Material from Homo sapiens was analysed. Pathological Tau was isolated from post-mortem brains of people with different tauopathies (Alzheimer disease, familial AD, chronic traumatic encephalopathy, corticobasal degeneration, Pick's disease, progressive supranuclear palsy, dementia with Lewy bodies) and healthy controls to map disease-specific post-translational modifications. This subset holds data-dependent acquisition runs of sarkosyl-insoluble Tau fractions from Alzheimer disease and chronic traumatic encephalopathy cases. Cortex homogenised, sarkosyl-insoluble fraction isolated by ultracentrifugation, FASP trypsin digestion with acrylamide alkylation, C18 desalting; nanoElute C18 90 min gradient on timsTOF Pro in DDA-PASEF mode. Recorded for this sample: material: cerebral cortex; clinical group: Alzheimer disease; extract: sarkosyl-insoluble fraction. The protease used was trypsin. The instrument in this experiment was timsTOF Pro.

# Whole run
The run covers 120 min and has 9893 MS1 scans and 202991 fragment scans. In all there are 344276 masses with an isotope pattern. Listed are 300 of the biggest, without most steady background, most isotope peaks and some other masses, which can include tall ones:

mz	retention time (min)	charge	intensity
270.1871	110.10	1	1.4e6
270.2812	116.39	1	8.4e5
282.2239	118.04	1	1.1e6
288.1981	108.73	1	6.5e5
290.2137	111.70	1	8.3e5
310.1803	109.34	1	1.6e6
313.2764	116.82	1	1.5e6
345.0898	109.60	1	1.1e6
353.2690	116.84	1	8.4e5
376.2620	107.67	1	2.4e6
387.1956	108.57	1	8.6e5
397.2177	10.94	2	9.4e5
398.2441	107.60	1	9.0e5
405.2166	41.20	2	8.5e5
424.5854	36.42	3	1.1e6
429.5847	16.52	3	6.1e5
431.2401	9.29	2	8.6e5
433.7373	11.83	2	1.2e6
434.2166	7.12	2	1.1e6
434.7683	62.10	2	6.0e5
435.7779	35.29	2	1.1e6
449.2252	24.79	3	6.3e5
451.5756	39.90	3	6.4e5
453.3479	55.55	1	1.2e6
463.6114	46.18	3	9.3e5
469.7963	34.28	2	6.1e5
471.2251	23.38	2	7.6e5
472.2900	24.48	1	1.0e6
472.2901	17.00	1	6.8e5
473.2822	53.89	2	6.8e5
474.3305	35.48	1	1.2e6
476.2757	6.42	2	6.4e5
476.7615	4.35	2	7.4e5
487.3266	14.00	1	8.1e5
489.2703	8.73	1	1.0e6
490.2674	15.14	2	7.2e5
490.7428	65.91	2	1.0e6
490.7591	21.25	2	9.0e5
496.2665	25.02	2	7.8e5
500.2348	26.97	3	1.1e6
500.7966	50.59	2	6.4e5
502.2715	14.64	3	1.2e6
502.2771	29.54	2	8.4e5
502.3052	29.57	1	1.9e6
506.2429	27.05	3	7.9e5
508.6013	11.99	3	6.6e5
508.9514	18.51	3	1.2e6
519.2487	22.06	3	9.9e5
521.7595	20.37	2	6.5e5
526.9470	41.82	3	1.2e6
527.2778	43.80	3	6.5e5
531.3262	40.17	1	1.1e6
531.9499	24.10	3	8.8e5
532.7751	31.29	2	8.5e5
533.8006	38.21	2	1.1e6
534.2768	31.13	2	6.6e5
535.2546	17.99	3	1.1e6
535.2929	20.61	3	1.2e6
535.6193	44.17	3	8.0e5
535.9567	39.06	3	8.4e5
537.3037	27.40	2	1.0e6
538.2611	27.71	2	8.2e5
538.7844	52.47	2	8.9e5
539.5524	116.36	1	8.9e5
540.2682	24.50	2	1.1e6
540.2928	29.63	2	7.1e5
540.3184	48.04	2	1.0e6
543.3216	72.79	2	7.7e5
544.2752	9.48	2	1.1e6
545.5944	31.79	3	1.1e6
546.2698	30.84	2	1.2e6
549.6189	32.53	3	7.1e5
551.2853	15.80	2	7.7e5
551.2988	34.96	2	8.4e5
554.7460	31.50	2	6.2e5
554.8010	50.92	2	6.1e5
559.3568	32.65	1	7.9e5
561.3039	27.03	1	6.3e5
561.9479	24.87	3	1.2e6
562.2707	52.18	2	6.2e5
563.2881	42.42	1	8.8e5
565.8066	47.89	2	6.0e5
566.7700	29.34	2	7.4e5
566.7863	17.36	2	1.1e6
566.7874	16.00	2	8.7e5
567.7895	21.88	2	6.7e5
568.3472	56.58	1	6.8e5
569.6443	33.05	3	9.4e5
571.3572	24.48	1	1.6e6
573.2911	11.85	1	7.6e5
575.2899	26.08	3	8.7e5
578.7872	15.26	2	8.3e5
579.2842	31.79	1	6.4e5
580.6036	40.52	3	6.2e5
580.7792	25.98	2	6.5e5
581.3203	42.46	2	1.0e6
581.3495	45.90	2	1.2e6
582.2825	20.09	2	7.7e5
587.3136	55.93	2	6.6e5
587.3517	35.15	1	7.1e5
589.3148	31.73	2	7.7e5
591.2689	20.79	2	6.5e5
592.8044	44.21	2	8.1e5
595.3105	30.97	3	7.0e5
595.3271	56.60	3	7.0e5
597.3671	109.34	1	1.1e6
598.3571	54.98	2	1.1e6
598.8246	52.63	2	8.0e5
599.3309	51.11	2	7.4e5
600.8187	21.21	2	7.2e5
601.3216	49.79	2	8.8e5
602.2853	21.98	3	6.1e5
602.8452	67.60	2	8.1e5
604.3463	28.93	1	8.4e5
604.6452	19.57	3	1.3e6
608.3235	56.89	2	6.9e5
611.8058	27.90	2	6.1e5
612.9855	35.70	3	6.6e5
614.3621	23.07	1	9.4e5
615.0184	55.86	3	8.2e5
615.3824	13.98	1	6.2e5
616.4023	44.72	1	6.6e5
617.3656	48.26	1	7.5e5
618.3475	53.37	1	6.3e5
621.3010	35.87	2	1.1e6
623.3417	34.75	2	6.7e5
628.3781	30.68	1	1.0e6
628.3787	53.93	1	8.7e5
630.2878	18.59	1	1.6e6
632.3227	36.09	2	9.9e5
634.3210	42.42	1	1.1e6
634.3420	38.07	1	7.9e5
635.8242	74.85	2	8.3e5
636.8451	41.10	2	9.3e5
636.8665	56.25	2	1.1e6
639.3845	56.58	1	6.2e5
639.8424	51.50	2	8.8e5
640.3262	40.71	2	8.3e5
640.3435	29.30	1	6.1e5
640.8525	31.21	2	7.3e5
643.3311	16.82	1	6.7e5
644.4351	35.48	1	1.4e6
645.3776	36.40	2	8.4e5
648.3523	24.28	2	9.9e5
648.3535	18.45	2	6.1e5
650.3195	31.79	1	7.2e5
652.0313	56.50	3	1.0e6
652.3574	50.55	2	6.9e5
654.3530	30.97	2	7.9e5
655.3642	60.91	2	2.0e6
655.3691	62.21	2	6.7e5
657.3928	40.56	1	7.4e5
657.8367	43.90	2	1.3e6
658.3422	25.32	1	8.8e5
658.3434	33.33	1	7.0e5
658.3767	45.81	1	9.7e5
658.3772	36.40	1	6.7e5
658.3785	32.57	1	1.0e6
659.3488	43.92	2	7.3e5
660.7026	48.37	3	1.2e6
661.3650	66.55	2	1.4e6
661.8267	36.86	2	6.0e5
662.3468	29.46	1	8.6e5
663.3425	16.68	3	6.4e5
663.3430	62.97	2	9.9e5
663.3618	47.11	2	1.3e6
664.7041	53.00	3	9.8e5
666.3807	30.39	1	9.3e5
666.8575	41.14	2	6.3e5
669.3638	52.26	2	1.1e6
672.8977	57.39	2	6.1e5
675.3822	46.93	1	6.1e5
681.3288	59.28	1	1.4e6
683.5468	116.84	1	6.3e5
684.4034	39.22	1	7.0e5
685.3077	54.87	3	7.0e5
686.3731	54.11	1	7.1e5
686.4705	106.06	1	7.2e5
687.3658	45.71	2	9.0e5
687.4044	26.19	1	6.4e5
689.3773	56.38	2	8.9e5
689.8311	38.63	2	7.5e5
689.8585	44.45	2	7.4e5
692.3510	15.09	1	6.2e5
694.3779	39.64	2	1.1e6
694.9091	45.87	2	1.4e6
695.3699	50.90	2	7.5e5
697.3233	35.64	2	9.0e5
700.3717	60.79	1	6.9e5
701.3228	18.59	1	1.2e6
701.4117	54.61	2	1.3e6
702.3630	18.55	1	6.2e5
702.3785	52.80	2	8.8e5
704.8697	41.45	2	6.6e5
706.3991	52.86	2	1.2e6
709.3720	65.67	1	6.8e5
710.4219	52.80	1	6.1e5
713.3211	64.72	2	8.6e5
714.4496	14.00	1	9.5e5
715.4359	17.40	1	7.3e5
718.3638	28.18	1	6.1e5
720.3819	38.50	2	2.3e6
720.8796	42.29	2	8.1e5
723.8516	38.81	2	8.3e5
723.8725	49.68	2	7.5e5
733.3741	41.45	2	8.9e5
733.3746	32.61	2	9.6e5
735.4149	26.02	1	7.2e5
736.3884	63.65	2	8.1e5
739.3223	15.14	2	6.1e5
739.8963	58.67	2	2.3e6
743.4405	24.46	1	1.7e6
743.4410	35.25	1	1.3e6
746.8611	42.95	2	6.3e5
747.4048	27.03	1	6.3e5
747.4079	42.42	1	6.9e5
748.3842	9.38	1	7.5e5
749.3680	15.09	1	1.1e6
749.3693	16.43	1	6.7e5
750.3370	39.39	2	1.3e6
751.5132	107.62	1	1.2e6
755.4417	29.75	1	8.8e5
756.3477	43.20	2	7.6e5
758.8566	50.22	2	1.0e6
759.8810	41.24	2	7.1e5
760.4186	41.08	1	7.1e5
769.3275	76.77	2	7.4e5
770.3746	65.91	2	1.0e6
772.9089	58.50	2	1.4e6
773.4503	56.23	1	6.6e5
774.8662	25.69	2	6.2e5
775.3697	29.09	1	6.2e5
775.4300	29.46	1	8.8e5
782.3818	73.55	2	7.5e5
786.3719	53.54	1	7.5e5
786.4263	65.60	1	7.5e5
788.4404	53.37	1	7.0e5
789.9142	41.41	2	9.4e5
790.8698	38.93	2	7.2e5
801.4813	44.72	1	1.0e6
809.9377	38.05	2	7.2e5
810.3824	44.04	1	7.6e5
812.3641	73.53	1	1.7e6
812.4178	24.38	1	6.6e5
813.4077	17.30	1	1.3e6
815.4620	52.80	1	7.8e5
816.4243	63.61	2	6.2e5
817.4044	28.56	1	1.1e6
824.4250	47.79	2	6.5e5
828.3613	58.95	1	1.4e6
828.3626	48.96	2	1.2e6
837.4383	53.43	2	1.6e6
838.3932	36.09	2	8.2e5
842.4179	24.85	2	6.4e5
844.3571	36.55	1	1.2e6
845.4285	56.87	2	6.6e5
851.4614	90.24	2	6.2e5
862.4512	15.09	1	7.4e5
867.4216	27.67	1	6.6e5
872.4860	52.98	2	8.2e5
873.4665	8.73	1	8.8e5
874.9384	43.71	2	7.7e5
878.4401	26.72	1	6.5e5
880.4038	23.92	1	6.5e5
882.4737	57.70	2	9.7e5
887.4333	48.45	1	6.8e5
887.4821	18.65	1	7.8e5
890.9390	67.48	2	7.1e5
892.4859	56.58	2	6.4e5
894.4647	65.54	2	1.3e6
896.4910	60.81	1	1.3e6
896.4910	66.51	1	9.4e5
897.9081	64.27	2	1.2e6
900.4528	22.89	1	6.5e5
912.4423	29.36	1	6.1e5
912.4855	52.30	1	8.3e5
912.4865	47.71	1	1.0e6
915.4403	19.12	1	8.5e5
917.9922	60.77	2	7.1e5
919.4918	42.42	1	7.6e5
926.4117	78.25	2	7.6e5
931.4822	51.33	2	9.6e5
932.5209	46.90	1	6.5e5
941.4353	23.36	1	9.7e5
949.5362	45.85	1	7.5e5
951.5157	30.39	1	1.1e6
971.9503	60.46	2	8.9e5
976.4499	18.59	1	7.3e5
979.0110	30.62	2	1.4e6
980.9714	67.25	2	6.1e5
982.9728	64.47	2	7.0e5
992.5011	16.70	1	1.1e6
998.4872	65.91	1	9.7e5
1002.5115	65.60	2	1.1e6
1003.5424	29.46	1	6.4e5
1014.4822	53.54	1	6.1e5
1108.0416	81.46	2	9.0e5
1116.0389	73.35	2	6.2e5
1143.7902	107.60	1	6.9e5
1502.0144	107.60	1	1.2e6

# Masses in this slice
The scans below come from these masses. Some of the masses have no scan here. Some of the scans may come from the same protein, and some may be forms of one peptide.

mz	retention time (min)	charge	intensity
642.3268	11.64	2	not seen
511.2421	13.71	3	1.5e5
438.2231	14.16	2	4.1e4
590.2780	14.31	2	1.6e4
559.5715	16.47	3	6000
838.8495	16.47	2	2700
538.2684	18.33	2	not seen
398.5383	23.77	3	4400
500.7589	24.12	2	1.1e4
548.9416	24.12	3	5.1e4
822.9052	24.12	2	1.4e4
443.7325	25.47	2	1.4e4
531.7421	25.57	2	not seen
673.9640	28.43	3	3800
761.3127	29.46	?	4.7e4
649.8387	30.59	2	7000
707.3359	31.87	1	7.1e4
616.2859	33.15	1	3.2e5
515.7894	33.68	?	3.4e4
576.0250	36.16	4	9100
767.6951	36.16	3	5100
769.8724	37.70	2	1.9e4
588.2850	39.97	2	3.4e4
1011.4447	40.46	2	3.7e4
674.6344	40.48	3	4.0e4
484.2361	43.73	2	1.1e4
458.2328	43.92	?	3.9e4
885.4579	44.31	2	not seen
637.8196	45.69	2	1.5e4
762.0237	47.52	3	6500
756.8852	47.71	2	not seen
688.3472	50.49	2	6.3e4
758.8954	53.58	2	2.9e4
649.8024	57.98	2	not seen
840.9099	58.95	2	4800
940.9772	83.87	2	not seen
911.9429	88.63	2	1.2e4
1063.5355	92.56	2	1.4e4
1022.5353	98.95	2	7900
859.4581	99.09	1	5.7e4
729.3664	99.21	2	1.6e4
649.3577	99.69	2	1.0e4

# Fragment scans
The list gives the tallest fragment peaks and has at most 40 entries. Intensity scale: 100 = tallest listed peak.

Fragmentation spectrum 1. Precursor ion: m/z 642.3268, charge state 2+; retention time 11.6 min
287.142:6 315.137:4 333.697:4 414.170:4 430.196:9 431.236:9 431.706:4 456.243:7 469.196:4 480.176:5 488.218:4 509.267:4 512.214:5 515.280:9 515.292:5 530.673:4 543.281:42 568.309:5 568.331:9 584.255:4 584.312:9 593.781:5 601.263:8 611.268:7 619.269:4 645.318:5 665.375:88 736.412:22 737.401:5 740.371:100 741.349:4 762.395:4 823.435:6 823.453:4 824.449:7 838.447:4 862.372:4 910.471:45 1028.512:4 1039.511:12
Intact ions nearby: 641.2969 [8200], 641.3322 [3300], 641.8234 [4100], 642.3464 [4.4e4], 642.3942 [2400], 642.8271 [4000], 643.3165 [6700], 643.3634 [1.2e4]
Interpreted peaks: y6 at 568.331; y7 +P at 665.375; y8 +A at 736.412; y9 +S at 823.435; y10 +S at 910.471; b7 at 619.269; b7-H2O at 601.263
Candidate peptides:
#1 SSAQSSAPPAPGAR (fairly high)
Source protein: MAP6 domain-containing protein 1 (MAP6D1, Q9H9H5)

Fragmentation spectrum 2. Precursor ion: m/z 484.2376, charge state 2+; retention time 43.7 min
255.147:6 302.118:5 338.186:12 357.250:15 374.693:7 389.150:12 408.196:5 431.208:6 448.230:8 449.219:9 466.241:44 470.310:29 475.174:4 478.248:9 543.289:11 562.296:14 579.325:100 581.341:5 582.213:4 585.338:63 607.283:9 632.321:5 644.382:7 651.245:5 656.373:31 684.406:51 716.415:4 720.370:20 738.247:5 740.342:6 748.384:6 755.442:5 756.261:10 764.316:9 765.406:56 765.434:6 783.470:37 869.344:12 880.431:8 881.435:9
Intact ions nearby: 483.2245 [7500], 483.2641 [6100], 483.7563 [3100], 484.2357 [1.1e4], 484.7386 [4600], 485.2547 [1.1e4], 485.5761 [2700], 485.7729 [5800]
Interpreted peaks: y2 +YR at 338.186; y3 +Q at 466.241; y4 +L at 579.325; y5 +W at 765.406; y6 +D at 880.431; b3 +SDW at 389.150; y3-H2O at 448.230; y3-NH3 at 449.219; y4-NH3 at 562.296; y5-NH3 at 748.384; y5-NH3(2+) at 374.693; y6 M+1 at 881.435
Candidate peptides:
#1 SDWLQYR (high)
Source protein: Amphiphysin (AMPH, P49418)

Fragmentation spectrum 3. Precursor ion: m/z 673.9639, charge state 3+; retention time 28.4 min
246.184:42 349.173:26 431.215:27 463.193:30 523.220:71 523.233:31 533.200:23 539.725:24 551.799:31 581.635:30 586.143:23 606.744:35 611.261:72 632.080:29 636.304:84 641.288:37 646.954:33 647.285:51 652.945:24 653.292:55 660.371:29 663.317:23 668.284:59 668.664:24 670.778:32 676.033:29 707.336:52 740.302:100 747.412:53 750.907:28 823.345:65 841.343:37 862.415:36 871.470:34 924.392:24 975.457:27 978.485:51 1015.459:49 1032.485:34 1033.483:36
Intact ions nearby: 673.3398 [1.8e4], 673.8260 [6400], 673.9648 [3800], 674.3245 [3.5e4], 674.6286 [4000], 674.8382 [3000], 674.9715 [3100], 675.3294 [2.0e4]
Interpreted peaks: y3 +SDK at 349.173; y4 +C(pam) at 523.220; y5 +I at 636.304; y6 +A at 707.336; y8(2+) +AT(-h2o) at 431.215; y9 +N at 975.457; y10 +G at 1032.485; b5 at 611.261; b6 +E at 740.302; b7 +T at 841.343; y10-NH3 at 1015.459; b7-H2O at 823.345; b8-CH4SO at 924.392; b11-H2O(2+) at 606.744; prec-NH3(3+) at 668.284; y10 M+1 at 1033.483
Candidate peptides:
#1 HLDAC(pam)ETM(ox)GNAT(-h2o)AIC(pam)SDK (medium)
Source protein: Plasma membrane calcium-transporting ATPase 4 (ATP2B4, P23634) (or a close relative), if the peptide is right

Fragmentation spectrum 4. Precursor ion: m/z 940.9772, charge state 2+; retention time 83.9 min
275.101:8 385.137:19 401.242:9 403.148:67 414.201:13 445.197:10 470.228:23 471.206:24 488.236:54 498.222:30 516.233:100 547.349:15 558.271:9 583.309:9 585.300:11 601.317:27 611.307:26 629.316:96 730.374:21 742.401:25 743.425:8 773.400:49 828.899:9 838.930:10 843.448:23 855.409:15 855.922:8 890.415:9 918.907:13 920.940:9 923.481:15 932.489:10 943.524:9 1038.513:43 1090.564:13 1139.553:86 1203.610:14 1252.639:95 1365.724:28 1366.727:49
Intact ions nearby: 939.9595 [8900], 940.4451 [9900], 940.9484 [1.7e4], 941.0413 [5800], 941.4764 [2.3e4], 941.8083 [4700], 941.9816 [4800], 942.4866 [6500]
Interpreted peaks: y5 at 547.349; y8 +DNF at 923.481; y9 +D at 1038.513; y10 +T at 1139.553; y11 +L at 1252.639; y12 +I at 1365.724; b4 at 403.148; b5 +I at 516.233; b6 +I at 629.316; b7 +L at 742.401; b8 +T at 843.448; b4-H2O at 385.137; b5-H2O at 498.222; b6-H2O at 611.307; a5 at 488.236; a6 at 601.317; internal TSIV at 401.242; internal LTDD at 445.197
Candidate peptides:
#1 EASDIILTDDNFTSIVK (fairly high)
Source protein: Plasma membrane calcium-transporting ATPase 4 (ATP2B4, P23634) (or a close relative)

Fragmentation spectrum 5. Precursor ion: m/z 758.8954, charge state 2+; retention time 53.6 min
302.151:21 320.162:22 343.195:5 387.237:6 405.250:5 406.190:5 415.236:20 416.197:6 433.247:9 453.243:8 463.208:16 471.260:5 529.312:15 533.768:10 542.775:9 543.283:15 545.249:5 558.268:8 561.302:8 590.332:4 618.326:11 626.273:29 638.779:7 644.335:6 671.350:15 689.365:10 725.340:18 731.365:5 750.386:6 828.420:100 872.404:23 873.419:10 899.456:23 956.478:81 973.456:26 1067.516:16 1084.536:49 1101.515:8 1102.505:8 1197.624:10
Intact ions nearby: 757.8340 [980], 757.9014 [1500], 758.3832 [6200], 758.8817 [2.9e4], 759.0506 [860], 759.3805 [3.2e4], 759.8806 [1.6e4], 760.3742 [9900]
Interpreted peaks: y5 at 529.312; y6 +D at 644.335; y7 +S at 731.365; y8 +P at 828.420; y9 +A at 899.456; y10 +G at 956.478; y11 +Q at 1084.536; y11(2+) at 542.775; y12 +I at 1197.624; b3 +AFT at 320.162; b4 +I at 433.247; b5 +Q at 561.302; b6 +G at 618.326; b7 +A at 689.365; y11-NH3 at 1067.516; y11-H2O(2+) at 533.768; b3-H2O at 302.151; b4-H2O at 415.236; b5-H2O at 543.283; b7-H2O at 671.350; a4 at 405.250; a6 at 590.332; prec-NH3(2+) at 750.386; internal TIQ at 343.195
Candidate peptides:
#1 AFTIQGAPSDSGPLR (high)
Source protein: Amphiphysin (AMPH, P49418)

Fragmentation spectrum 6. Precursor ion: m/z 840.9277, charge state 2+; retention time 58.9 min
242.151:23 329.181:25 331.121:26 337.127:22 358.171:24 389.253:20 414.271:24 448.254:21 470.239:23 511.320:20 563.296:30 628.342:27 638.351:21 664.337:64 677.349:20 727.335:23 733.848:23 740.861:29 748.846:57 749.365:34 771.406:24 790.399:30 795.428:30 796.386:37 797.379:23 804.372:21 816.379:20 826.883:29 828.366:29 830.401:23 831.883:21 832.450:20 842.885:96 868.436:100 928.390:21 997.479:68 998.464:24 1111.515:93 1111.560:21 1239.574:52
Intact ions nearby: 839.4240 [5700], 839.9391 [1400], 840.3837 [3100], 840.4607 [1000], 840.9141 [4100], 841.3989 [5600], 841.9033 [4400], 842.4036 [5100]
Interpreted peaks: y3 +TIR at 389.253; y4 +C(pam) at 563.296; y5 +T at 664.337; y7 +GF at 868.436; y8 +E at 997.479; y9 +N at 1111.515; y10 +Q at 1239.574; y12(2+) +NL at 733.848; y13(2+) +I at 790.399; b3 +TIN at 329.181; b7-NH3 at 796.386; internal LQ at 242.151
Candidate peptides:
#1 TINLQNEGFTC(pam)TIR (high)
Source protein: Teneurin-4 (TENM4, Q6N022)

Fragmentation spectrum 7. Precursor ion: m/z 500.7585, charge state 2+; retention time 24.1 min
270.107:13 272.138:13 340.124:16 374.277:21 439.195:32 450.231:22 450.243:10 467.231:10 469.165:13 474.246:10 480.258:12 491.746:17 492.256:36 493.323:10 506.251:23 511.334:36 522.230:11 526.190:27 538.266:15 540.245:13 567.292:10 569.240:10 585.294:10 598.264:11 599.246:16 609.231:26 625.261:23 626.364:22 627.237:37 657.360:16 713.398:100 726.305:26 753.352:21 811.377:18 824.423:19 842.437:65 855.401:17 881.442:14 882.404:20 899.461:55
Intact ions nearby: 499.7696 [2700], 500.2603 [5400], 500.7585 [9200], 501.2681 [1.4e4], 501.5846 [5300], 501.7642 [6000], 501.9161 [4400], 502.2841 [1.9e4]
Interpreted peaks: y3 +VKK at 374.277; y4 +H at 511.334; y5 +D at 626.364; y6 +S at 713.398; y7 +E at 842.437; y8 +G at 899.461; y8(2+) at 450.231; b6 at 627.237; b7 +V at 726.305; y4-H2O at 493.323; y7-H2O at 824.423; y8-H2O at 881.442; b3-H2O at 270.107; b6-H2O at 609.231; a6 at 599.246; prec-H2O(2+) at 491.746; internal SDH at 340.124; internal SDHV at 439.195; internal ESDH at 469.165; internal DHVK at 480.258
Candidate peptides:
#1 TGESDHVKK (high)
Source protein: Plasma membrane calcium-transporting ATPase 4 (ATP2B4, P23634) (or a close relative)

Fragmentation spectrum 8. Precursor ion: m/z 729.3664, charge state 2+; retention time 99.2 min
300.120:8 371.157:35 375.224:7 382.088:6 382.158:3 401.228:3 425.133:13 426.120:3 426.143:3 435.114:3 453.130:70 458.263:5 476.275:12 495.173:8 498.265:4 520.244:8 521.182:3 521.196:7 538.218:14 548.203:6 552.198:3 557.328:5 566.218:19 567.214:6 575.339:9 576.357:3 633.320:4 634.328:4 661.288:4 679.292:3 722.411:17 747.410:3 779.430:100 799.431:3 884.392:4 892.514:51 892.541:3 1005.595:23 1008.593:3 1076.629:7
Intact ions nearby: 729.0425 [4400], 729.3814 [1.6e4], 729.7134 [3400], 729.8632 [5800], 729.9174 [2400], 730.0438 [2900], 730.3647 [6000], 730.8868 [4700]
Interpreted peaks: y3 +DLK at 375.224; y4 +T at 476.275; y5 +V at 575.339; y6 +F at 722.411; y7 +G at 779.430; y8 +L at 892.514; y9 +L at 1005.595; y10 +A at 1076.629; b3 +TEC(triox) at 382.088; b4 +A at 453.130; b5 +L at 566.218; b6 +L at 679.292; y4-H2O at 458.263; y5-H2O at 557.328; b4-H2O at 435.114; b5-H2O at 548.203; b6-H2O at 661.288; a4 at 425.133; a5 at 538.218
Candidate peptides:
#1 TEC(triox)ALLGFVTDLK (fairly high)
Source protein: Plasma membrane calcium-transporting ATPase 4 (ATP2B4, P23634)

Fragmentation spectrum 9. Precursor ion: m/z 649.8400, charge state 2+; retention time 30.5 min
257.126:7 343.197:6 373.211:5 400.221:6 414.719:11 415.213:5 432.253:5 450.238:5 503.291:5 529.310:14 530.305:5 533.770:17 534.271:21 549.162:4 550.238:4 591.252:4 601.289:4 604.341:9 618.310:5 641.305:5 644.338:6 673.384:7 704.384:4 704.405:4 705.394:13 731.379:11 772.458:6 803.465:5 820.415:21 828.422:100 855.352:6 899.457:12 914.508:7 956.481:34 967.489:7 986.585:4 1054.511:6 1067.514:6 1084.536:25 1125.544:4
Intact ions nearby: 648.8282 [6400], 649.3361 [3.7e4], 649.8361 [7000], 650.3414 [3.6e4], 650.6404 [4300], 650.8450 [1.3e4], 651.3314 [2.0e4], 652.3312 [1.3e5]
Against scan 5, the neutral mass is about 218.11 Da lighter. The peaks in common include scan 5's y5, y6, y7, y8, y9, y10 and y11. Shifted by that mass: scan 5's b5 to 343.197 (b3 here), b6 to 400.221 (b4 here).
Interpreted peaks: y5 at 529.310; y6 +D at 644.338; y7 +S at 731.379; y8 +P at 828.422; y8(2+) at 414.719; y9 +A at 899.457; y9(2+) at 450.238; y10 +G at 956.481; y11 +Q at 1084.536; b3 +TIQ at 343.197; b4 +G at 400.221; y11-NH3 at 1067.514; y11-H2O(2+) at 533.770; internal QGA at 257.126; y11-H2O(2+) M+1 at 534.271
Candidate peptides:
#1 TIQGAPSDSGPLR (high)
Source protein: Amphiphysin (AMPH, P49418)

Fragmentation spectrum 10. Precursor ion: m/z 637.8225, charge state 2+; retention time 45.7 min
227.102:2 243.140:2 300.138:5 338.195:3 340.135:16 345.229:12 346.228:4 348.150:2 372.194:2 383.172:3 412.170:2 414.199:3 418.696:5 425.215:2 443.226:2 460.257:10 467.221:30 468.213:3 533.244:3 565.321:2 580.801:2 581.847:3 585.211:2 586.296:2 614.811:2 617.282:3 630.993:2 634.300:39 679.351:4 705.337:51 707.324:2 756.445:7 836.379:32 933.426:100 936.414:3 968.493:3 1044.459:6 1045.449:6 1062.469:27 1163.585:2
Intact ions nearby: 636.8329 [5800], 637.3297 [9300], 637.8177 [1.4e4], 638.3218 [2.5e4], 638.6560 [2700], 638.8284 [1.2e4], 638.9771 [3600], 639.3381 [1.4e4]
Interpreted peaks: y3 +GLR at 345.229; y4 +D at 460.257; y5 +C(pam) at 634.300; y6 +A at 705.337; y7 +M at 836.379; y7(2+) at 418.696; y8 +P at 933.426; y8(2+) at 467.221; y9 +E at 1062.469; y4-NH3 at 443.226; y5-NH3 at 617.282; y9-H2O at 1044.459; y9-NH3 at 1045.449; internal EP at 227.102; internal PMA at 300.138
Candidate peptides:
#1 VIEPMAC(pam)DGLR (high)
Source protein: Plasma membrane calcium-transporting ATPase 4 (ATP2B4, P23634) (or a close relative)

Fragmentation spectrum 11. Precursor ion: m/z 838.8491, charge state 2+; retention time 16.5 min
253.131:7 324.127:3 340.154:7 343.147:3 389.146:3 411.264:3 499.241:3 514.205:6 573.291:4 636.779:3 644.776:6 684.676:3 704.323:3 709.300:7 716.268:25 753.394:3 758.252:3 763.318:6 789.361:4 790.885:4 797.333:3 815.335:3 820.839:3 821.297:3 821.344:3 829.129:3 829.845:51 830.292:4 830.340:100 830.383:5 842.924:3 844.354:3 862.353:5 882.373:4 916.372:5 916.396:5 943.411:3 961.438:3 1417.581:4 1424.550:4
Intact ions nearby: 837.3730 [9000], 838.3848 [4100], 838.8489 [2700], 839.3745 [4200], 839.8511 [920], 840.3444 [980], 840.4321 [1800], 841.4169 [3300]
Interpreted peaks: y2 +PH at 253.131; y4 +C(pam)S at 514.205; y6 +SD at 716.268; y7 +V at 815.335; y8 +T at 916.372; y11(2+) +KDE at 644.776; y12 +E at 1417.581; y12(2+) at 709.300; b3 +QME at 389.146; b7 at 862.353; b8 +V at 961.438; b12 at 1424.550; y7-H2O at 797.333; b4-H2O at 499.241; b7-H2O at 844.354; b8-H2O at 943.411; prec-H2O(2+) at 829.845; prec-NH3(2+) at 830.340
Candidate peptides:
#1 QMEKDETVSDC(pam)SPH (high)
Source protein: F-actin-capping protein subunit beta (CAPZB, P47756)

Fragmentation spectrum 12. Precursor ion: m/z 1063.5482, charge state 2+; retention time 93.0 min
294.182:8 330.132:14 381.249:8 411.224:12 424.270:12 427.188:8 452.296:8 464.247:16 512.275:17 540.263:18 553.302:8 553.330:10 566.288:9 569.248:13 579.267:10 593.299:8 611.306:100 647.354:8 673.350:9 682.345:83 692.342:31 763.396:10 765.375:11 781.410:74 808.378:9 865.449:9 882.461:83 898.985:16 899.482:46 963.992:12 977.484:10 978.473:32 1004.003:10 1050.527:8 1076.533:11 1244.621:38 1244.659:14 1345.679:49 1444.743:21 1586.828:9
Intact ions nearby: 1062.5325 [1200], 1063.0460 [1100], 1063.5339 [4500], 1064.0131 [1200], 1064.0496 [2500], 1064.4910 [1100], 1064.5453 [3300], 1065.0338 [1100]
Interpreted peaks: y5 at 579.267; y6 +L at 692.342; y9 +GLD at 977.484; y10 +V at 1076.533; y12 +PA at 1244.621; y13 +T at 1345.679; y13(2+) at 673.350; y14 +V at 1444.743; y16 +AA at 1586.828; y18(2+) +PL at 898.985; b3 +AEE at 330.132; b4 +P at 427.188; b5 +L at 540.263; b6 +A at 611.306; b7 +A at 682.345; b8 +V at 781.410; b9 +T at 882.461; b11 +PA at 1050.527; b6-H2O at 593.299; b8-H2O at 763.396; a5 at 512.275; internal EPLA at 411.224; internal PAVGLD at 553.302
Candidate peptides:
#1 AEEPLAAVTPAVGLDLGMDTR (high)
Source protein: Amphiphysin (AMPH, P49418)

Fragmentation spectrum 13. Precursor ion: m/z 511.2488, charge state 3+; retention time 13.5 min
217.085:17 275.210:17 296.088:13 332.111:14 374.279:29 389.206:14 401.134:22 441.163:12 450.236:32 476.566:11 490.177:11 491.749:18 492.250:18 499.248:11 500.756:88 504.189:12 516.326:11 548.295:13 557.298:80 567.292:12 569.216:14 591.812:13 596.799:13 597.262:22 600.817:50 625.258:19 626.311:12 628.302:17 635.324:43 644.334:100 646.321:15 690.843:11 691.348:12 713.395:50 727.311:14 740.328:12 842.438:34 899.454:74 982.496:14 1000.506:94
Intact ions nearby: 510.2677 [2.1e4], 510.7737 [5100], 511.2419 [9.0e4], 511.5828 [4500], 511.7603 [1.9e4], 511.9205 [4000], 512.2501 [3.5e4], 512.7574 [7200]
Against scan 7, this peptide measures about 531.22 Da heavier. The peaks in common include scan 7's y3, y6, y7, y8 and y8(2+).
Interpreted peaks: y2 +KK at 275.210; y3 +V at 374.279; y6 +SDH at 713.395; y7 +E at 842.438; y8 +G at 899.454; y8(2+) at 450.236; y9 +T at 1000.506; y9(2+) at 500.756; y10(2+) +L at 557.298; y11(2+) +S at 600.817; y12(2+) +S at 644.334; b3 +DES at 332.111; y9-H2O at 982.496; y9-H2O(2+) at 491.749; y9-NH3(2+) at 492.250; y10-H2O(2+) at 548.295; y11-H2O(2+) at 591.812; y12-H2O(2+) at 635.324; b4-H2O at 401.134; a2 at 217.085; internal SSLT at 389.206
Candidate peptides:
#1 DESSLTGESDHVKK (high)
Source protein: Plasma membrane calcium-transporting ATPase 4 (ATP2B4, P23634) (or a close relative)

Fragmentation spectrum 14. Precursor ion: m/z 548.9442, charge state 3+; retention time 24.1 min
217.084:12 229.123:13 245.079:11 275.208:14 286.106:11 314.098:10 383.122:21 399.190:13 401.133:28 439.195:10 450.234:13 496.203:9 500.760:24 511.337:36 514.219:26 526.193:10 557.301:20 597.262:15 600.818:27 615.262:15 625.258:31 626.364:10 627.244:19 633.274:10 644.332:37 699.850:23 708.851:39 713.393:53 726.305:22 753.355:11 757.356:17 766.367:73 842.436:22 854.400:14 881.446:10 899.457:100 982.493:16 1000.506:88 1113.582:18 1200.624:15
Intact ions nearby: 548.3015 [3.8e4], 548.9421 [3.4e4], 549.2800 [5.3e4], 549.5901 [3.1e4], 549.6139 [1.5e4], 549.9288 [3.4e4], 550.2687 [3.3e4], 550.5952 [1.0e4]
Compared with scan 13, the neutral mass is about 113.09 Da heavier. Recurring here: that scan's y7, y8, y8(2+), y9, y9(2+), y10(2+), y11(2+) and y12(2+).
Interpreted peaks: y2 +KK at 275.208; y4 +HV at 511.337; y5 +D at 626.364; y6 +S at 713.393; y7 +E at 842.436; y8 +G at 899.457; y8(2+) at 450.234; y9 +T at 1000.506; y9(2+) at 500.760; y10 +L at 1113.582; y10(2+) at 557.301; y11 +S at 1200.624; y11(2+) at 600.818; y12(2+) +S at 644.332; y13(2+) +E at 708.851; y14(2+) +D at 766.367; b2 +ID at 229.123; y8-H2O at 881.446; y9-H2O at 982.493; y13-H2O(2+) at 699.850; y14-H2O(2+) at 757.356; b5-H2O at 514.219; internal ES at 217.084; internal DE at 245.079; internal SDHV at 439.195
Candidate peptides:
#1 IDESSLTGESDHVKK (high)
Source protein: Plasma membrane calcium-transporting ATPase 4 (ATP2B4, P23634) (or a close relative)

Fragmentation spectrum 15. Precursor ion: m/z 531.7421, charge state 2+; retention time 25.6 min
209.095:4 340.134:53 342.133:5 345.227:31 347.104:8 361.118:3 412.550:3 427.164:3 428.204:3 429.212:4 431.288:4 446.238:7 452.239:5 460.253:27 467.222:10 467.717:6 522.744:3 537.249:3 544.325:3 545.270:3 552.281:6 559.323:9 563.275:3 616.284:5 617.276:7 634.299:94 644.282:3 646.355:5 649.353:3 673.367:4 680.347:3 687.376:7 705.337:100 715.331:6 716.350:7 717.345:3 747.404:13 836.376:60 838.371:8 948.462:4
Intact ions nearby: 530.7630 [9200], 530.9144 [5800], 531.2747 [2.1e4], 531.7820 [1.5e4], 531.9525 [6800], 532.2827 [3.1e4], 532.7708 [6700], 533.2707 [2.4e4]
Relative to scan 10, this peptide measures about 212.16 Da lighter. The peaks in common include that scan's y3, y4, y5, y6, y7 and y8(2+).
Interpreted peaks: y3 +GLR at 345.227; y4 +D at 460.253; y5 +C(pam) at 634.299; y6 +A at 705.337; y7 +M at 836.376; y8(2+) +P at 467.222; y5-H2O at 616.284; y5-NH3 at 617.276; b2-H2O at 209.095; b3-H2O at 340.134; prec-H2O(2+) at 522.744; internal C(pam)DG at 347.104; internal AC(pam)D at 361.118
Candidate peptides:
#1 EPMAC(pam)DGLR (high)
Source protein: Plasma membrane calcium-transporting ATPase 4 (ATP2B4, P23634) (or a close relative)

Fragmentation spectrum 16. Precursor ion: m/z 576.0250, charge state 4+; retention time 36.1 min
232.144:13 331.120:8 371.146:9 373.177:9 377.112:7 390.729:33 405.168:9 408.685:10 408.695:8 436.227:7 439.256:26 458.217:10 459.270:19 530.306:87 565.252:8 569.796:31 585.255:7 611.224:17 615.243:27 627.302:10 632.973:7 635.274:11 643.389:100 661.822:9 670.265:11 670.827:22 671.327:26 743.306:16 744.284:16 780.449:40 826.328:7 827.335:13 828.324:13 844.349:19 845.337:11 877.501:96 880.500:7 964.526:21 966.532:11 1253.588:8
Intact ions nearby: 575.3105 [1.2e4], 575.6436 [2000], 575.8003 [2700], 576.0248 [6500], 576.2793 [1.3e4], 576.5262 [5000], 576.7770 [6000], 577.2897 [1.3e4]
Interpreted peaks: y2 +GR at 232.144; y4 +NI at 459.270; y5 +A at 530.306; y6 +I at 643.389; y7 +H at 780.449; y7(2+) at 390.729; y8 +P at 877.501; y8(2+) at 439.256; y9 +S at 964.526; y10(2+) +C(pam) at 569.796; y11 +D at 1253.588; y11(2+) at 627.302; y12(2+) +S at 670.827; y12-H2O(2+) at 661.822; b3-H2O at 371.146; b5-NH3 at 615.243; b6-H2O at 743.306; b6-NH3 at 744.284; b7-H2O at 844.349; b7-NH3 at 845.337; internal SDC(pam) at 377.112; y12(2+) M+1 at 671.327
Candidate peptides:
#1 QMEKDETVSDC(pam)SPHIANIGR (high)
Source protein: F-actin-capping protein subunit beta (CAPZB, P47756)

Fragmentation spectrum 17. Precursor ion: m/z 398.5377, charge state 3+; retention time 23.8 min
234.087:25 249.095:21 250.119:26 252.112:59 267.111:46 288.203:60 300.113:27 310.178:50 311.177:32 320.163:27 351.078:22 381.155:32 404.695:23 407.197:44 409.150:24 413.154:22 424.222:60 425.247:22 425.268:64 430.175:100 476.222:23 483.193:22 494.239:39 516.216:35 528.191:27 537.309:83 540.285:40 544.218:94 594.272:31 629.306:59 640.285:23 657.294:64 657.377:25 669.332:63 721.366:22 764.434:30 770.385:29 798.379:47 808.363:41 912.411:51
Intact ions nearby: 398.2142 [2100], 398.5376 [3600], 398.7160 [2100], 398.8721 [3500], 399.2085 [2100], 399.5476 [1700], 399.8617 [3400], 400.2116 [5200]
Interpreted peaks: y2 +YK at 310.178; y3 +N at 424.222; y4 +I at 537.309; y6 +NI at 764.434; b3 +YEH at 430.175; b4 +N at 544.218; b5 +I at 657.294; b6 +I at 770.385; y3-NH3 at 407.197; b5-NH3 at 640.285; a5 at 629.306; internal EHN at 381.155; internal EHNI at 494.239
Candidate peptides:
#1 YEHNIINYK (high)
Source protein: Alpha-actinin-2 (ACTN2, P35609)

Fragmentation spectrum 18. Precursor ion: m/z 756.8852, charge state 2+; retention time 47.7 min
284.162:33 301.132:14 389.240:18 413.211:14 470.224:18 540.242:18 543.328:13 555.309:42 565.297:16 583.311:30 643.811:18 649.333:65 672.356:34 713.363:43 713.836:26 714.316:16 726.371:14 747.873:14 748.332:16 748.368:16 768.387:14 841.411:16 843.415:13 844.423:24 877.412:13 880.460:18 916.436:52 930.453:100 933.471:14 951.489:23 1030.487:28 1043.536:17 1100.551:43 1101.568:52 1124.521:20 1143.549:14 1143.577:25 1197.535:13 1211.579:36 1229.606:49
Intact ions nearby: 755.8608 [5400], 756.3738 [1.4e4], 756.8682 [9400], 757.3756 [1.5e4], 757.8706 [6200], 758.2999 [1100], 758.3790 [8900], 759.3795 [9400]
Interpreted peaks: y3 +LEK at 389.240; y6 +PAD at 672.356; y8 +GN at 843.415; y9 +S at 930.453; y10 +L at 1043.536; y11 +G at 1100.551; y12 +E at 1229.606; y14(2+) +PV at 713.363; b3 +SPV at 284.162; b4 +E at 413.211; b5 +G at 470.224; b6 +L at 583.311; b9 +SGN at 841.411; b12 +PAD at 1124.521; y7-H2O at 768.387; y12-H2O at 1211.579; b6-H2O at 565.297; prec-H2O(2+) at 747.873; prec-NH3(2+) at 748.368
Candidate peptides:
#1 SPVEGLSGNPADLEK (high)
Source protein: Plasma membrane calcium-transporting ATPase 4 (ATP2B4, P23634)

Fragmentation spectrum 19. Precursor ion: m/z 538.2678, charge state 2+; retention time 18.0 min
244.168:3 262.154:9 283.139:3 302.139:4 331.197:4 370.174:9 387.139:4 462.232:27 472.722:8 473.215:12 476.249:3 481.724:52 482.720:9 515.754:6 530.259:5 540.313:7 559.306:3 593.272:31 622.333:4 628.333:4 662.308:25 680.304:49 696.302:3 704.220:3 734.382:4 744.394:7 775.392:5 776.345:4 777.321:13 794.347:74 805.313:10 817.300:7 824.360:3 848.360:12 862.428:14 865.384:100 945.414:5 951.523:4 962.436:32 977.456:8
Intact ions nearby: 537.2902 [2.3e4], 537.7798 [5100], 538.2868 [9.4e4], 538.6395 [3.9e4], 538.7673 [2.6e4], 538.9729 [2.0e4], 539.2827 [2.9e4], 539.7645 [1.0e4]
Interpreted peaks: y2 +SR at 262.154; y4 +AE at 462.232; y5 +M at 593.272; y6 +S at 680.304; y7 +N at 794.347; y8 +A at 865.384; y9 +P at 962.436; y9(2+) at 481.724; y7-NH3 at 777.321; y8-NH3 at 848.360; y9-NH3 at 945.414; internal PAN at 283.139; internal PANS at 370.174
Candidate peptides:
#1 LPANSMAESR (high)
Source protein: Plasma membrane calcium-transporting ATPase 4 (ATP2B4, P23634)

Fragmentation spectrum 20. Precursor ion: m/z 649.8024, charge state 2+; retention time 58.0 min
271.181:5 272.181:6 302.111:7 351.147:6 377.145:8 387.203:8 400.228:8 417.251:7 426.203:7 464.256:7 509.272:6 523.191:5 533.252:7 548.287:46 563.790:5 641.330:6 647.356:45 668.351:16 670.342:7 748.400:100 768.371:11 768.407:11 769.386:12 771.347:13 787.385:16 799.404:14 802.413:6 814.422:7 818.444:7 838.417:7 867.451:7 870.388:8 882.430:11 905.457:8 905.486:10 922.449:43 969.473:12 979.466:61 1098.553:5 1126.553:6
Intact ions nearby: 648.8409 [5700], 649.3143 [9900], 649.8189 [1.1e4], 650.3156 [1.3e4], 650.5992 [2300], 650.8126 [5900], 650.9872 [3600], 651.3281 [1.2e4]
Interpreted peaks: y3 +ELR at 417.251; y4 +M at 548.287; y5 +V at 647.356; y6 +T at 748.400; y7 +C(pam) at 922.449; y8 +G at 979.466; y9 +F at 1126.553; b4 at 377.145; y2-NH3 at 271.181; b3-H2O at 302.111
Candidate peptides:
#1 GDFGC(pam)TVMELR (high)
Source protein: Plasma membrane calcium-transporting ATPase 4 (ATP2B4, P23634)

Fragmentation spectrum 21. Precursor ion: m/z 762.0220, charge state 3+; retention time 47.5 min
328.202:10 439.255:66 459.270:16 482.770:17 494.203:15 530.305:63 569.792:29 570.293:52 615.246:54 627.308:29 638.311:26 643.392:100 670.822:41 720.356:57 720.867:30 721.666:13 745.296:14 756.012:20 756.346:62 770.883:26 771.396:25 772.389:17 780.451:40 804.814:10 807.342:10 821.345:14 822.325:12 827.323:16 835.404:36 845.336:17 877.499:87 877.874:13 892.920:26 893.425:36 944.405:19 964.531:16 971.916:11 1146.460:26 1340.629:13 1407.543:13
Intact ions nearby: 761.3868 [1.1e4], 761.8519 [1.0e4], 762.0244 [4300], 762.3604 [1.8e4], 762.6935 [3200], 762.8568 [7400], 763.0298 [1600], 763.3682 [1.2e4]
Relative to scan 16, the neutral mass is about 17.03 Da lighter. The peaks in common include scan 16's y6, y7, y8, y8(2+), y9, y10(2+), y11(2+) and y12(2+).
Interpreted peaks: y4 at 459.270; y5 +A at 530.305; y6 +I at 643.392; y7 +H at 780.451; y8 +P at 877.499; y8(2+) at 439.255; y9 +S at 964.531; y9(2+) at 482.770; y10(2+) +C(pam) at 569.792; y11(2+) +D at 627.308; y12 +S at 1340.629; y12(2+) at 670.822; y13(2+) +V at 720.356; y14(2+) +T at 770.883; y15(2+) +E at 835.404; y16(2+) +D at 892.920; y17(3+) +K at 638.311; b5 at 615.246; b7 +ET at 845.336; b8 +V at 944.405; b10 +SD at 1146.460; b12 +C(pam)S at 1407.543; b15(2+) +PHI at 877.874; y3-NH3 at 328.202; b7-H2O at 827.323; prec-H2O(3+) at 756.012; prec-NH3(3+) at 756.346; y16(2+) M+1 at 893.425
Candidate peptides:
#1 (pyro)-QMEKDETVSDC(pam)SPHIANIGR (high)
Source protein: F-actin-capping protein subunit beta (CAPZB, P47756)

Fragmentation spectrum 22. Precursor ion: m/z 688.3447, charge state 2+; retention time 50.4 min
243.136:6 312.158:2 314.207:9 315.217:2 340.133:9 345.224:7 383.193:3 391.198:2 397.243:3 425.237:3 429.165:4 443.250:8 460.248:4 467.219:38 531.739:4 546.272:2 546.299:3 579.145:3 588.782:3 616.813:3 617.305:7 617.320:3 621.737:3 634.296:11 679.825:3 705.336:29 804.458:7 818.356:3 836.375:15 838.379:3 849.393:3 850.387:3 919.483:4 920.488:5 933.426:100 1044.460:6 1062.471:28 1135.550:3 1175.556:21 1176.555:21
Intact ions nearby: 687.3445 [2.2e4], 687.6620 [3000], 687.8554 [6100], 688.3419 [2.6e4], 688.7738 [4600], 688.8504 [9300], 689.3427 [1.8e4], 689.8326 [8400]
Against scan 10, the neutral mass is about 101.04 Da heavier. Shared peaks include that scan's y3, y4, y5, y6, y7, y8, y8(2+) and y9.
Interpreted peaks: y3 +GLR at 345.224; y4 +D at 460.248; y5 +C(pam) at 634.296; y6 +A at 705.336; y7 +M at 836.375; y8 +P at 933.426; y8(2+) at 467.219; y9 +E at 1062.471; y9(2+) at 531.739; y10 +I at 1175.556; b3 +TVI at 314.207; b4 +E at 443.250; y9-H2O at 1044.460; b4-H2O at 425.237; prec-NH3(2+) at 679.825; internal IE at 243.136; y10 M+1 at 1176.555
Candidate peptides:
#1 TVIEPMAC(pam)DGLR (high)
Source protein: Plasma membrane calcium-transporting ATPase 4 (ATP2B4, P23634)

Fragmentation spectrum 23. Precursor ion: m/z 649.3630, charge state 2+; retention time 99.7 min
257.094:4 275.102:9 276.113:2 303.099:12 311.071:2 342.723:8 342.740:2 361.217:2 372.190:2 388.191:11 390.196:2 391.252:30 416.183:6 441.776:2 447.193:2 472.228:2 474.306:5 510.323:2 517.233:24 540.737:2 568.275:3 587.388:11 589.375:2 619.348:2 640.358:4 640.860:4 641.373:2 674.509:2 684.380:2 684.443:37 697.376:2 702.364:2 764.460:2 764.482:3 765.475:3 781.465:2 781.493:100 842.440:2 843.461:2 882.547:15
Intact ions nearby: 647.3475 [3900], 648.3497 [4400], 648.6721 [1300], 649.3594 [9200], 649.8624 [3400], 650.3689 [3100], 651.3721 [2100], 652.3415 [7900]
Interpreted peaks: -
Candidate peptides: no confident match

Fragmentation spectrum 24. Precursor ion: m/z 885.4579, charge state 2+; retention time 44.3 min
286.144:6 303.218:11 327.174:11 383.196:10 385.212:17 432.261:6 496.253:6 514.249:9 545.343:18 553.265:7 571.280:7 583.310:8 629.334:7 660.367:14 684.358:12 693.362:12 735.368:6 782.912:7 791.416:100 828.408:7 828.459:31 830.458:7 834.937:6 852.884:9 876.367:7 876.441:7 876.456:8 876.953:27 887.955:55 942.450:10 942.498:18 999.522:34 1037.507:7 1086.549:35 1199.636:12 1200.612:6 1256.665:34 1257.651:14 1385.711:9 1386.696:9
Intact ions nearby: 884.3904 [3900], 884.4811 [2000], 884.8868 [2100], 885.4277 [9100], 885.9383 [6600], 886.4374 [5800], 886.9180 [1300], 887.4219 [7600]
Interpreted peaks: y2 +KR at 303.218; y3 +E at 432.261; y4 +L at 545.343; y5 +D at 660.367; y7 +PA at 828.459; y8 +N at 942.498; y9 +G at 999.522; y10 +S at 1086.549; y11 +L at 1199.636; y12 +G at 1256.665; y13 +E at 1385.711; y13(2+) at 693.362; y15(2+) +PV at 791.416; y16(2+) +S at 834.937; b3 +TSP at 286.144; b4 +V at 385.212; b5 +E at 514.249; b6 +G at 571.280; b7 +L at 684.358; b9 +SG at 828.408; b10 +N at 942.450; y15-NH3(2+) at 782.912; b6-H2O at 553.265; prec-H2O(2+) at 876.456; prec-NH3(2+) at 876.953; internal PVEG at 383.196; internal PVEGLS at 583.310
Candidate peptides:
#1 TSPVEGLSGNPADLEKR (high)
Source protein: Plasma membrane calcium-transporting ATPase 4 (ATP2B4, P23634)

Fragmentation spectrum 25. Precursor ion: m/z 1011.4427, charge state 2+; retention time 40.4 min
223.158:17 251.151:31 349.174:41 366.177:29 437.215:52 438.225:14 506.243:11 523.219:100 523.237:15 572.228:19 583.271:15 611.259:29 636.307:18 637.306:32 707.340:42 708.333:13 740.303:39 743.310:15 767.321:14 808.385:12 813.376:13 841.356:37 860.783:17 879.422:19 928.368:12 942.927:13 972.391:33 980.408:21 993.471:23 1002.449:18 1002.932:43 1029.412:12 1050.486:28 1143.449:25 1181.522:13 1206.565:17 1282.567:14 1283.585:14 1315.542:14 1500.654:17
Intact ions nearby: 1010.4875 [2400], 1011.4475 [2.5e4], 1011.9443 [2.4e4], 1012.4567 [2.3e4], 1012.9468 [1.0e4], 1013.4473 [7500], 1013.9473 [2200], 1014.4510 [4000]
Interpreted peaks: y3 +SDK at 349.174; y4 +C(pam) at 523.219; y5 +I at 636.307; y6 +A at 707.340; y7 +T at 808.385; y8 +A at 879.422; y9 +N at 993.471; y10 +G at 1050.486; y11 +M at 1181.522; y12 +T at 1282.567; y17(2+) at 942.927; b2 +HL at 251.151; b3 +D at 366.177; b4 +A at 437.215; b5 +C(pam) at 611.259; b6 +E at 740.303; b7 +T at 841.356; b8 +M at 972.391; b9 +G at 1029.412; b10 +N at 1143.449; b10(2+) at 572.228; b12 +AT at 1315.542; a2 at 223.158; prec-H2O(2+) at 1002.449; prec-NH3(2+) at 1002.932
Candidate peptides:
#1 HLDAC(pam)ETMGNATAIC(pam)SDK (high)
Source protein: Plasma membrane calcium-transporting ATPase 4 (ATP2B4, P23634) (or a close relative)

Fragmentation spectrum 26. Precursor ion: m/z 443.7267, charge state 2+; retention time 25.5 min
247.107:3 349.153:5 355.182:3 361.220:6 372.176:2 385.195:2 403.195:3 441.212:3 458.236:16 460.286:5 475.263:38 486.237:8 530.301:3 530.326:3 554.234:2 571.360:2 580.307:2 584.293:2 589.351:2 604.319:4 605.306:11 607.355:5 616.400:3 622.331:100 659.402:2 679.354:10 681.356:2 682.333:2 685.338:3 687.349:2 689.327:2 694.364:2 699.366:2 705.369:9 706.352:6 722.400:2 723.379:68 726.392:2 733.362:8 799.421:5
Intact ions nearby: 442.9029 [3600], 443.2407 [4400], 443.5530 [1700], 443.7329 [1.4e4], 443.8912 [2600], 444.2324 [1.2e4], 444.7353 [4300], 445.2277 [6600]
Interpreted peaks: y3 +SVR at 361.220; y4 +N at 475.263; y5 +F at 622.331; y6 +T at 723.379; y4-NH3 at 458.236; y5-H2O at 604.319; y5-NH3 at 605.306; y6-H2O at 705.369; y6-NH3 at 706.352; b2-H2O at 247.107; internal FNS at 349.153
Candidate peptides:
#1 YTFNSVR (high)
Source protein: Plasma membrane calcium-transporting ATPase 4 (ATP2B4, P23634) (or a close relative)

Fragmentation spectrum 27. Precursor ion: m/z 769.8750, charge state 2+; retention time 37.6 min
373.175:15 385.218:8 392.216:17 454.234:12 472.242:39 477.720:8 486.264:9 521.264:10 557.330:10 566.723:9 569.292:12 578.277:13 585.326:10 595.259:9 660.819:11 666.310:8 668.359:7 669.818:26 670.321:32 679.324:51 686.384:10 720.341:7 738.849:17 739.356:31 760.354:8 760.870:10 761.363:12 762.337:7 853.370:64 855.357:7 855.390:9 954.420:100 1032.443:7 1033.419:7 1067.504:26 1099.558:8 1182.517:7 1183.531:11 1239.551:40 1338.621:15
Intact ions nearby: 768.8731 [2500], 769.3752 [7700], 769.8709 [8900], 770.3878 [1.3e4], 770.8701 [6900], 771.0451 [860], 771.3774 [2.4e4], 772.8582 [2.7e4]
Interpreted peaks: y4 at 392.216; y5 +E at 521.264; y6 +G at 578.277; y7 +T at 679.324; y8 +C(pam) at 853.370; y9 +T at 954.420; y9(2+) at 477.720; y10 +I at 1067.504; y11 +D at 1182.517; y12 +G at 1239.551; y13 +V at 1338.621; y13(2+) at 669.818; y14(2+) +T at 720.341; b5 at 472.242; b6 +I at 585.326; b7 +T at 686.384; y13-H2O(2+) at 660.819; b5-H2O at 454.234; b7-H2O at 668.359; a6 at 557.330; prec-H2O(2+) at 760.870; prec-NH3(2+) at 761.363; internal TVGD at 373.175; y13(2+) M+1 at 670.321
Candidate peptides:
#1 VTVGDITC(pam)TGEGTSK (high)
Source protein: Interferon-inducible double-stranded RNA-dependent protein kinase activator A (PRKRA, O75569)

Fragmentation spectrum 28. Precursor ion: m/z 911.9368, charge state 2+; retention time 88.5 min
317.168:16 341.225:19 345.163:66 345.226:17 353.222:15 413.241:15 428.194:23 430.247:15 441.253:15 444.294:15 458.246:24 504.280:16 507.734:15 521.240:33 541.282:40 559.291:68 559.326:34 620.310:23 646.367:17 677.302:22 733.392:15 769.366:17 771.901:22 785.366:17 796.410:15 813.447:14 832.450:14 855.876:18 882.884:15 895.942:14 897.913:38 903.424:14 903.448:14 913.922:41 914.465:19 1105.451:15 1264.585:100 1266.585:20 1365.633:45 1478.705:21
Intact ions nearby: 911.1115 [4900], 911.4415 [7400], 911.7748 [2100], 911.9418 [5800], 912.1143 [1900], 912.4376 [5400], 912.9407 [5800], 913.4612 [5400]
Interpreted peaks: y5 at 620.310; y6 +L at 733.392; y11 at 1264.585; y12 +T at 1365.633; y13 +L at 1478.705; y14(2+) +I at 796.410; b3 +C(pam)GI at 345.163; b4 +L at 458.246; b5 +T at 559.291; b5-H2O at 541.282; a3 at 317.168; a4 at 430.247; prec-NH3(2+) at 903.424
Candidate peptides:
#1 C(pam)GILTPGDDFLC(pam)LEGK (fairly high)
Source protein: Plasma membrane calcium-transporting ATPase 4 (ATP2B4, P23634)

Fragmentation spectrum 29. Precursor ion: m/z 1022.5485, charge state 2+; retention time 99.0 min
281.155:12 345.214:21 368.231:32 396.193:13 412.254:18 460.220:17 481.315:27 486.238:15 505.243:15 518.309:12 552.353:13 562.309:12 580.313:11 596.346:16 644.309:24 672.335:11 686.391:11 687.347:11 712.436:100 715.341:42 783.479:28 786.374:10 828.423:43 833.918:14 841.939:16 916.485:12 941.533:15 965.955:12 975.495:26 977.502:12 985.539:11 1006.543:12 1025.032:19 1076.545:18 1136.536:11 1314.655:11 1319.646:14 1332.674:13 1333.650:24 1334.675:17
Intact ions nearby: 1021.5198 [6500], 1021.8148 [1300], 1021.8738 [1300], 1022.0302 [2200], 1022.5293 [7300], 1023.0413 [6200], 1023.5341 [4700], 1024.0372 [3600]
Interpreted peaks: y3 +LNV at 345.214; y6 +PR(cit)I at 712.436; y7 +A at 783.479; y9 +AS at 941.533; b4 at 460.220; b6 +PS at 644.309; b7 +A at 715.341; b8 +I at 828.423; b9 +F at 975.495; b13 at 1332.674; b13-H2O at 1314.655; b16-NH3(2+) at 841.939; a7 at 687.347; internal PR(cit)I at 368.231; internal PR(cit)IL at 481.315; internal PNPSAI at 580.313
Candidate peptides:
#1 FTPNPSAIFQASAPR(cit)ILNV (fairly high)
Source protein: MAP6 domain-containing protein 1 (MAP6D1, Q9H9H5)

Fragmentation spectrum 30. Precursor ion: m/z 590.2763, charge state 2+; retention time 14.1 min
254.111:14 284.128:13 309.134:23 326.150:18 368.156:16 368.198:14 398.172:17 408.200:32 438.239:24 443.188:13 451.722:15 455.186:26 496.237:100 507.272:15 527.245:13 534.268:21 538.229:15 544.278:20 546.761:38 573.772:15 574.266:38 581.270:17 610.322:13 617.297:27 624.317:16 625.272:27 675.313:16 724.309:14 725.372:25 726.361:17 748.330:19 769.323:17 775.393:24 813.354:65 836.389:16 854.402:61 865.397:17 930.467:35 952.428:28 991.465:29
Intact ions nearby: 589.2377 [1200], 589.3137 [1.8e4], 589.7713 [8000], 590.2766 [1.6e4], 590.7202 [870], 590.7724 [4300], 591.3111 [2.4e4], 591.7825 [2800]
Interpreted peaks: y4 at 438.239; y5 +W at 624.317; y6 +T at 725.372; y7 +E at 854.402; y8 +H at 991.465; y8(2+) at 496.237; y9(2+) +T at 546.761; b3 +STH at 326.150; b4 +E at 455.186; b7 +TWA at 813.354; y7-H2O at 836.389; b5-H2O at 538.229; b6-H2O at 724.309; b7-H2O(2+) at 398.172; prec-H2O(2+) at 581.270; internal THE at 368.156
Candidate peptides:
#1 STHETWAYGK (high)
Source protein: Alpha-actinin-2 (ACTN2, P35609)

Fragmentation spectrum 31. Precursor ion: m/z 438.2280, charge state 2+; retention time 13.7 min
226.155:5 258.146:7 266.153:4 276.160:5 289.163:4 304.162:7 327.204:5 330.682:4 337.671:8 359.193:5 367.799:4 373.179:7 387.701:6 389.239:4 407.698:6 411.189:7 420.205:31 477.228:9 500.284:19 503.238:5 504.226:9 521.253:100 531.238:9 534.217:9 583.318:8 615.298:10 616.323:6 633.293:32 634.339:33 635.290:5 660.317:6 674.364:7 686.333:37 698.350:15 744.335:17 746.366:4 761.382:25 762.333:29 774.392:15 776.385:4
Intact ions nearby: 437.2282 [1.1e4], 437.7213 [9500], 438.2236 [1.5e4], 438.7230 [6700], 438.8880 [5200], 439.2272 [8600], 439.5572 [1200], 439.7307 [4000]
Interpreted peaks: y2 +NR at 289.163; y3 +M at 420.205; y4 +T at 521.253; y5 +L at 634.339; y6(2+) +T(-h2o) at 359.193; y7 +G at 774.392; y7(2+) at 387.701; y4-H2O at 503.238; y4-NH3 at 504.226; y5-H2O at 616.323
Candidate peptides:
#1 TGT(-h2o)LTMNR (fairly high)
Source protein: Plasma membrane calcium-transporting ATPase 4 (ATP2B4, P23634) (or a close relative)

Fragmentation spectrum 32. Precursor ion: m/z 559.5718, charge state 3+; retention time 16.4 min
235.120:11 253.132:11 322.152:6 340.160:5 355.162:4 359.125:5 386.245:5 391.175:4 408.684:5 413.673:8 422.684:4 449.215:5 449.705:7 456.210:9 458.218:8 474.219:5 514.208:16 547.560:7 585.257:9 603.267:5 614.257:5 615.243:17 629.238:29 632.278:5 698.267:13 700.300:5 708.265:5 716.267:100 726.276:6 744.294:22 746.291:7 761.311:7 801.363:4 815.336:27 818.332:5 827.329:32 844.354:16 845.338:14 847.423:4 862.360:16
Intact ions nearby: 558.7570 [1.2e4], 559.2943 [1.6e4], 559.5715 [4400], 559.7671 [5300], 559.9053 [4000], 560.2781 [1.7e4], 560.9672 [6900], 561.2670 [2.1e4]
The same neutral mass as scan 11, in a different charge state and at about the same time. The peaks in common include that scan's b7, y2, y4, y6 and y7.
Interpreted peaks: y2 +PH at 253.132; y3 +S at 340.160; y4 +C(pam) at 514.208; y5 +D at 629.238; y6 +S at 716.267; y7 +V at 815.336; b5 at 632.278; b6 +E at 761.311; b7 +T at 862.360; y2-H2O at 235.120; y3-H2O at 322.152; y6-H2O at 698.267; y12-H2O(2+) at 700.300; b5-H2O at 614.257; b5-NH3 at 615.243; b6-NH3 at 744.294; b7-H2O at 844.354; b7-NH3 at 845.338; b7-H2O(2+) at 422.684; internal KDET at 474.219
Candidate peptides:
#1 QMEKDETVSDC(pam)SPH (high)
Source protein: F-actin-capping protein subunit beta (CAPZB, P47756)

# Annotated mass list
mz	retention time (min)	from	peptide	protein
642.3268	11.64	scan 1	SSAQSSAPPAPGAR	MAP6D1
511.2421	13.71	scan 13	DESSLTGESDHVKK	ATP2B4 (or a close relative)
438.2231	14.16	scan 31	TGT(-h2o)LTMNR	ATP2B4 (or a close relative)
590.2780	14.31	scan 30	STHETWAYGK	ACTN2
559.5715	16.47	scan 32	QMEKDETVSDC(pam)SPH	CAPZB
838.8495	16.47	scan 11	QMEKDETVSDC(pam)SPH	CAPZB
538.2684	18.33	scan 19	LPANSMAESR	ATP2B4
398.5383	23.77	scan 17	YEHNIINYK	ACTN2
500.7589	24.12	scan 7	TGESDHVKK	ATP2B4 (or a close relative)
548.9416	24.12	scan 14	IDESSLTGESDHVKK	ATP2B4 (or a close relative)
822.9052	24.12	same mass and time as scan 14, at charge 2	IDESSLTGESDHVKK	ATP2B4 (or a close relative)
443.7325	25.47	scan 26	YTFNSVR	ATP2B4 (or a close relative)
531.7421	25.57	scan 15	EPMAC(pam)DGLR	ATP2B4 (or a close relative)
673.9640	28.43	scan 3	HLDAC(pam)ETM(ox)GNAT(-h2o)AIC(pam)SDK (uncertain)	ATP2B4 (or a close relative), if the peptide is right
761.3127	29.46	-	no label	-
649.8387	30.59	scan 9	TIQGAPSDSGPLR	AMPH
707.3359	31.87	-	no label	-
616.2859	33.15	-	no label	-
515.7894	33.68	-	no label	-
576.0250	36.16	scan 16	QMEKDETVSDC(pam)SPHIANIGR	CAPZB
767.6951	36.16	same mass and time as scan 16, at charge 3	QMEKDETVSDC(pam)SPHIANIGR	CAPZB
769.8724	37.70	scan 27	VTVGDITC(pam)TGEGTSK	PRKRA
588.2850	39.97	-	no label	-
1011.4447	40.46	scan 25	HLDAC(pam)ETMGNATAIC(pam)SDK	ATP2B4 (or a close relative)
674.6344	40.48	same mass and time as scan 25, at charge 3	HLDAC(pam)ETMGNATAIC(pam)SDK	ATP2B4 (or a close relative)
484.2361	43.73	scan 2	SDWLQYR	AMPH
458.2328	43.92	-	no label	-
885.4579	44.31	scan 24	TSPVEGLSGNPADLEKR	ATP2B4
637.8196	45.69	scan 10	VIEPMAC(pam)DGLR	ATP2B4 (or a close relative)
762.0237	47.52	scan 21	(pyro)-QMEKDETVSDC(pam)SPHIANIGR	CAPZB
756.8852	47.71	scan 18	SPVEGLSGNPADLEK	ATP2B4
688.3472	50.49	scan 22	TVIEPMAC(pam)DGLR	ATP2B4
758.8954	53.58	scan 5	AFTIQGAPSDSGPLR	AMPH
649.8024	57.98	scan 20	GDFGC(pam)TVMELR	ATP2B4
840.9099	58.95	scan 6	TINLQNEGFTC(pam)TIR	TENM4
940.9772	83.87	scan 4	EASDIILTDDNFTSIVK	ATP2B4 (or a close relative)
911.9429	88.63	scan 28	C(pam)GILTPGDDFLC(pam)LEGK	ATP2B4
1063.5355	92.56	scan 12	AEEPLAAVTPAVGLDLGMDTR	AMPH
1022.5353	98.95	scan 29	FTPNPSAIFQASAPR(cit)ILNV	MAP6D1
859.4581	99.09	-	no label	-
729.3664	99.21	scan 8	TEC(triox)ALLGFVTDLK	ATP2B4
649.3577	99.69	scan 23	no label	-

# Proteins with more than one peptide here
- Scans 1 and 29: 2 peptides of MAP6 domain-containing protein 1 (MAP6D1, Q9H9H5). These scans cover residues 100-113 and 181-199 of its 199 residues.
- Scans 2, 5, 9 and 12: 4 peptides of Amphiphysin (AMPH, P49418). These scans cover residues 242-256, 437-457 and 671-677 of its 695 residues.
- Scans 4, 7, 8, 10, 13, 14, 15, 18, 19, 20, 22, 24, 25, 26, 28 and 31: 16 peptides of Plasma membrane calcium-transporting ATPase 4 (ATP2B4, P23634). These scans cover residues 9-18, 20-30, 60-76, 234-248, 449-474, 535-547, 566-572, 625-636, 710-725 and 812-828 of its 1241 residues. 9 of the peptides could also come from a close relative. Scan 3 may belong here too.
- Scans 11, 16, 21 and 32: 2 peptides of F-actin-capping protein subunit beta (CAPZB, P47756). These scans cover residues 196-215 of its 272 residues.
- Scans 17 and 30: 2 peptides of Alpha-actinin-2 (ACTN2, P35609). These scans cover residues 411-420 and 681-689 of its 894 residues.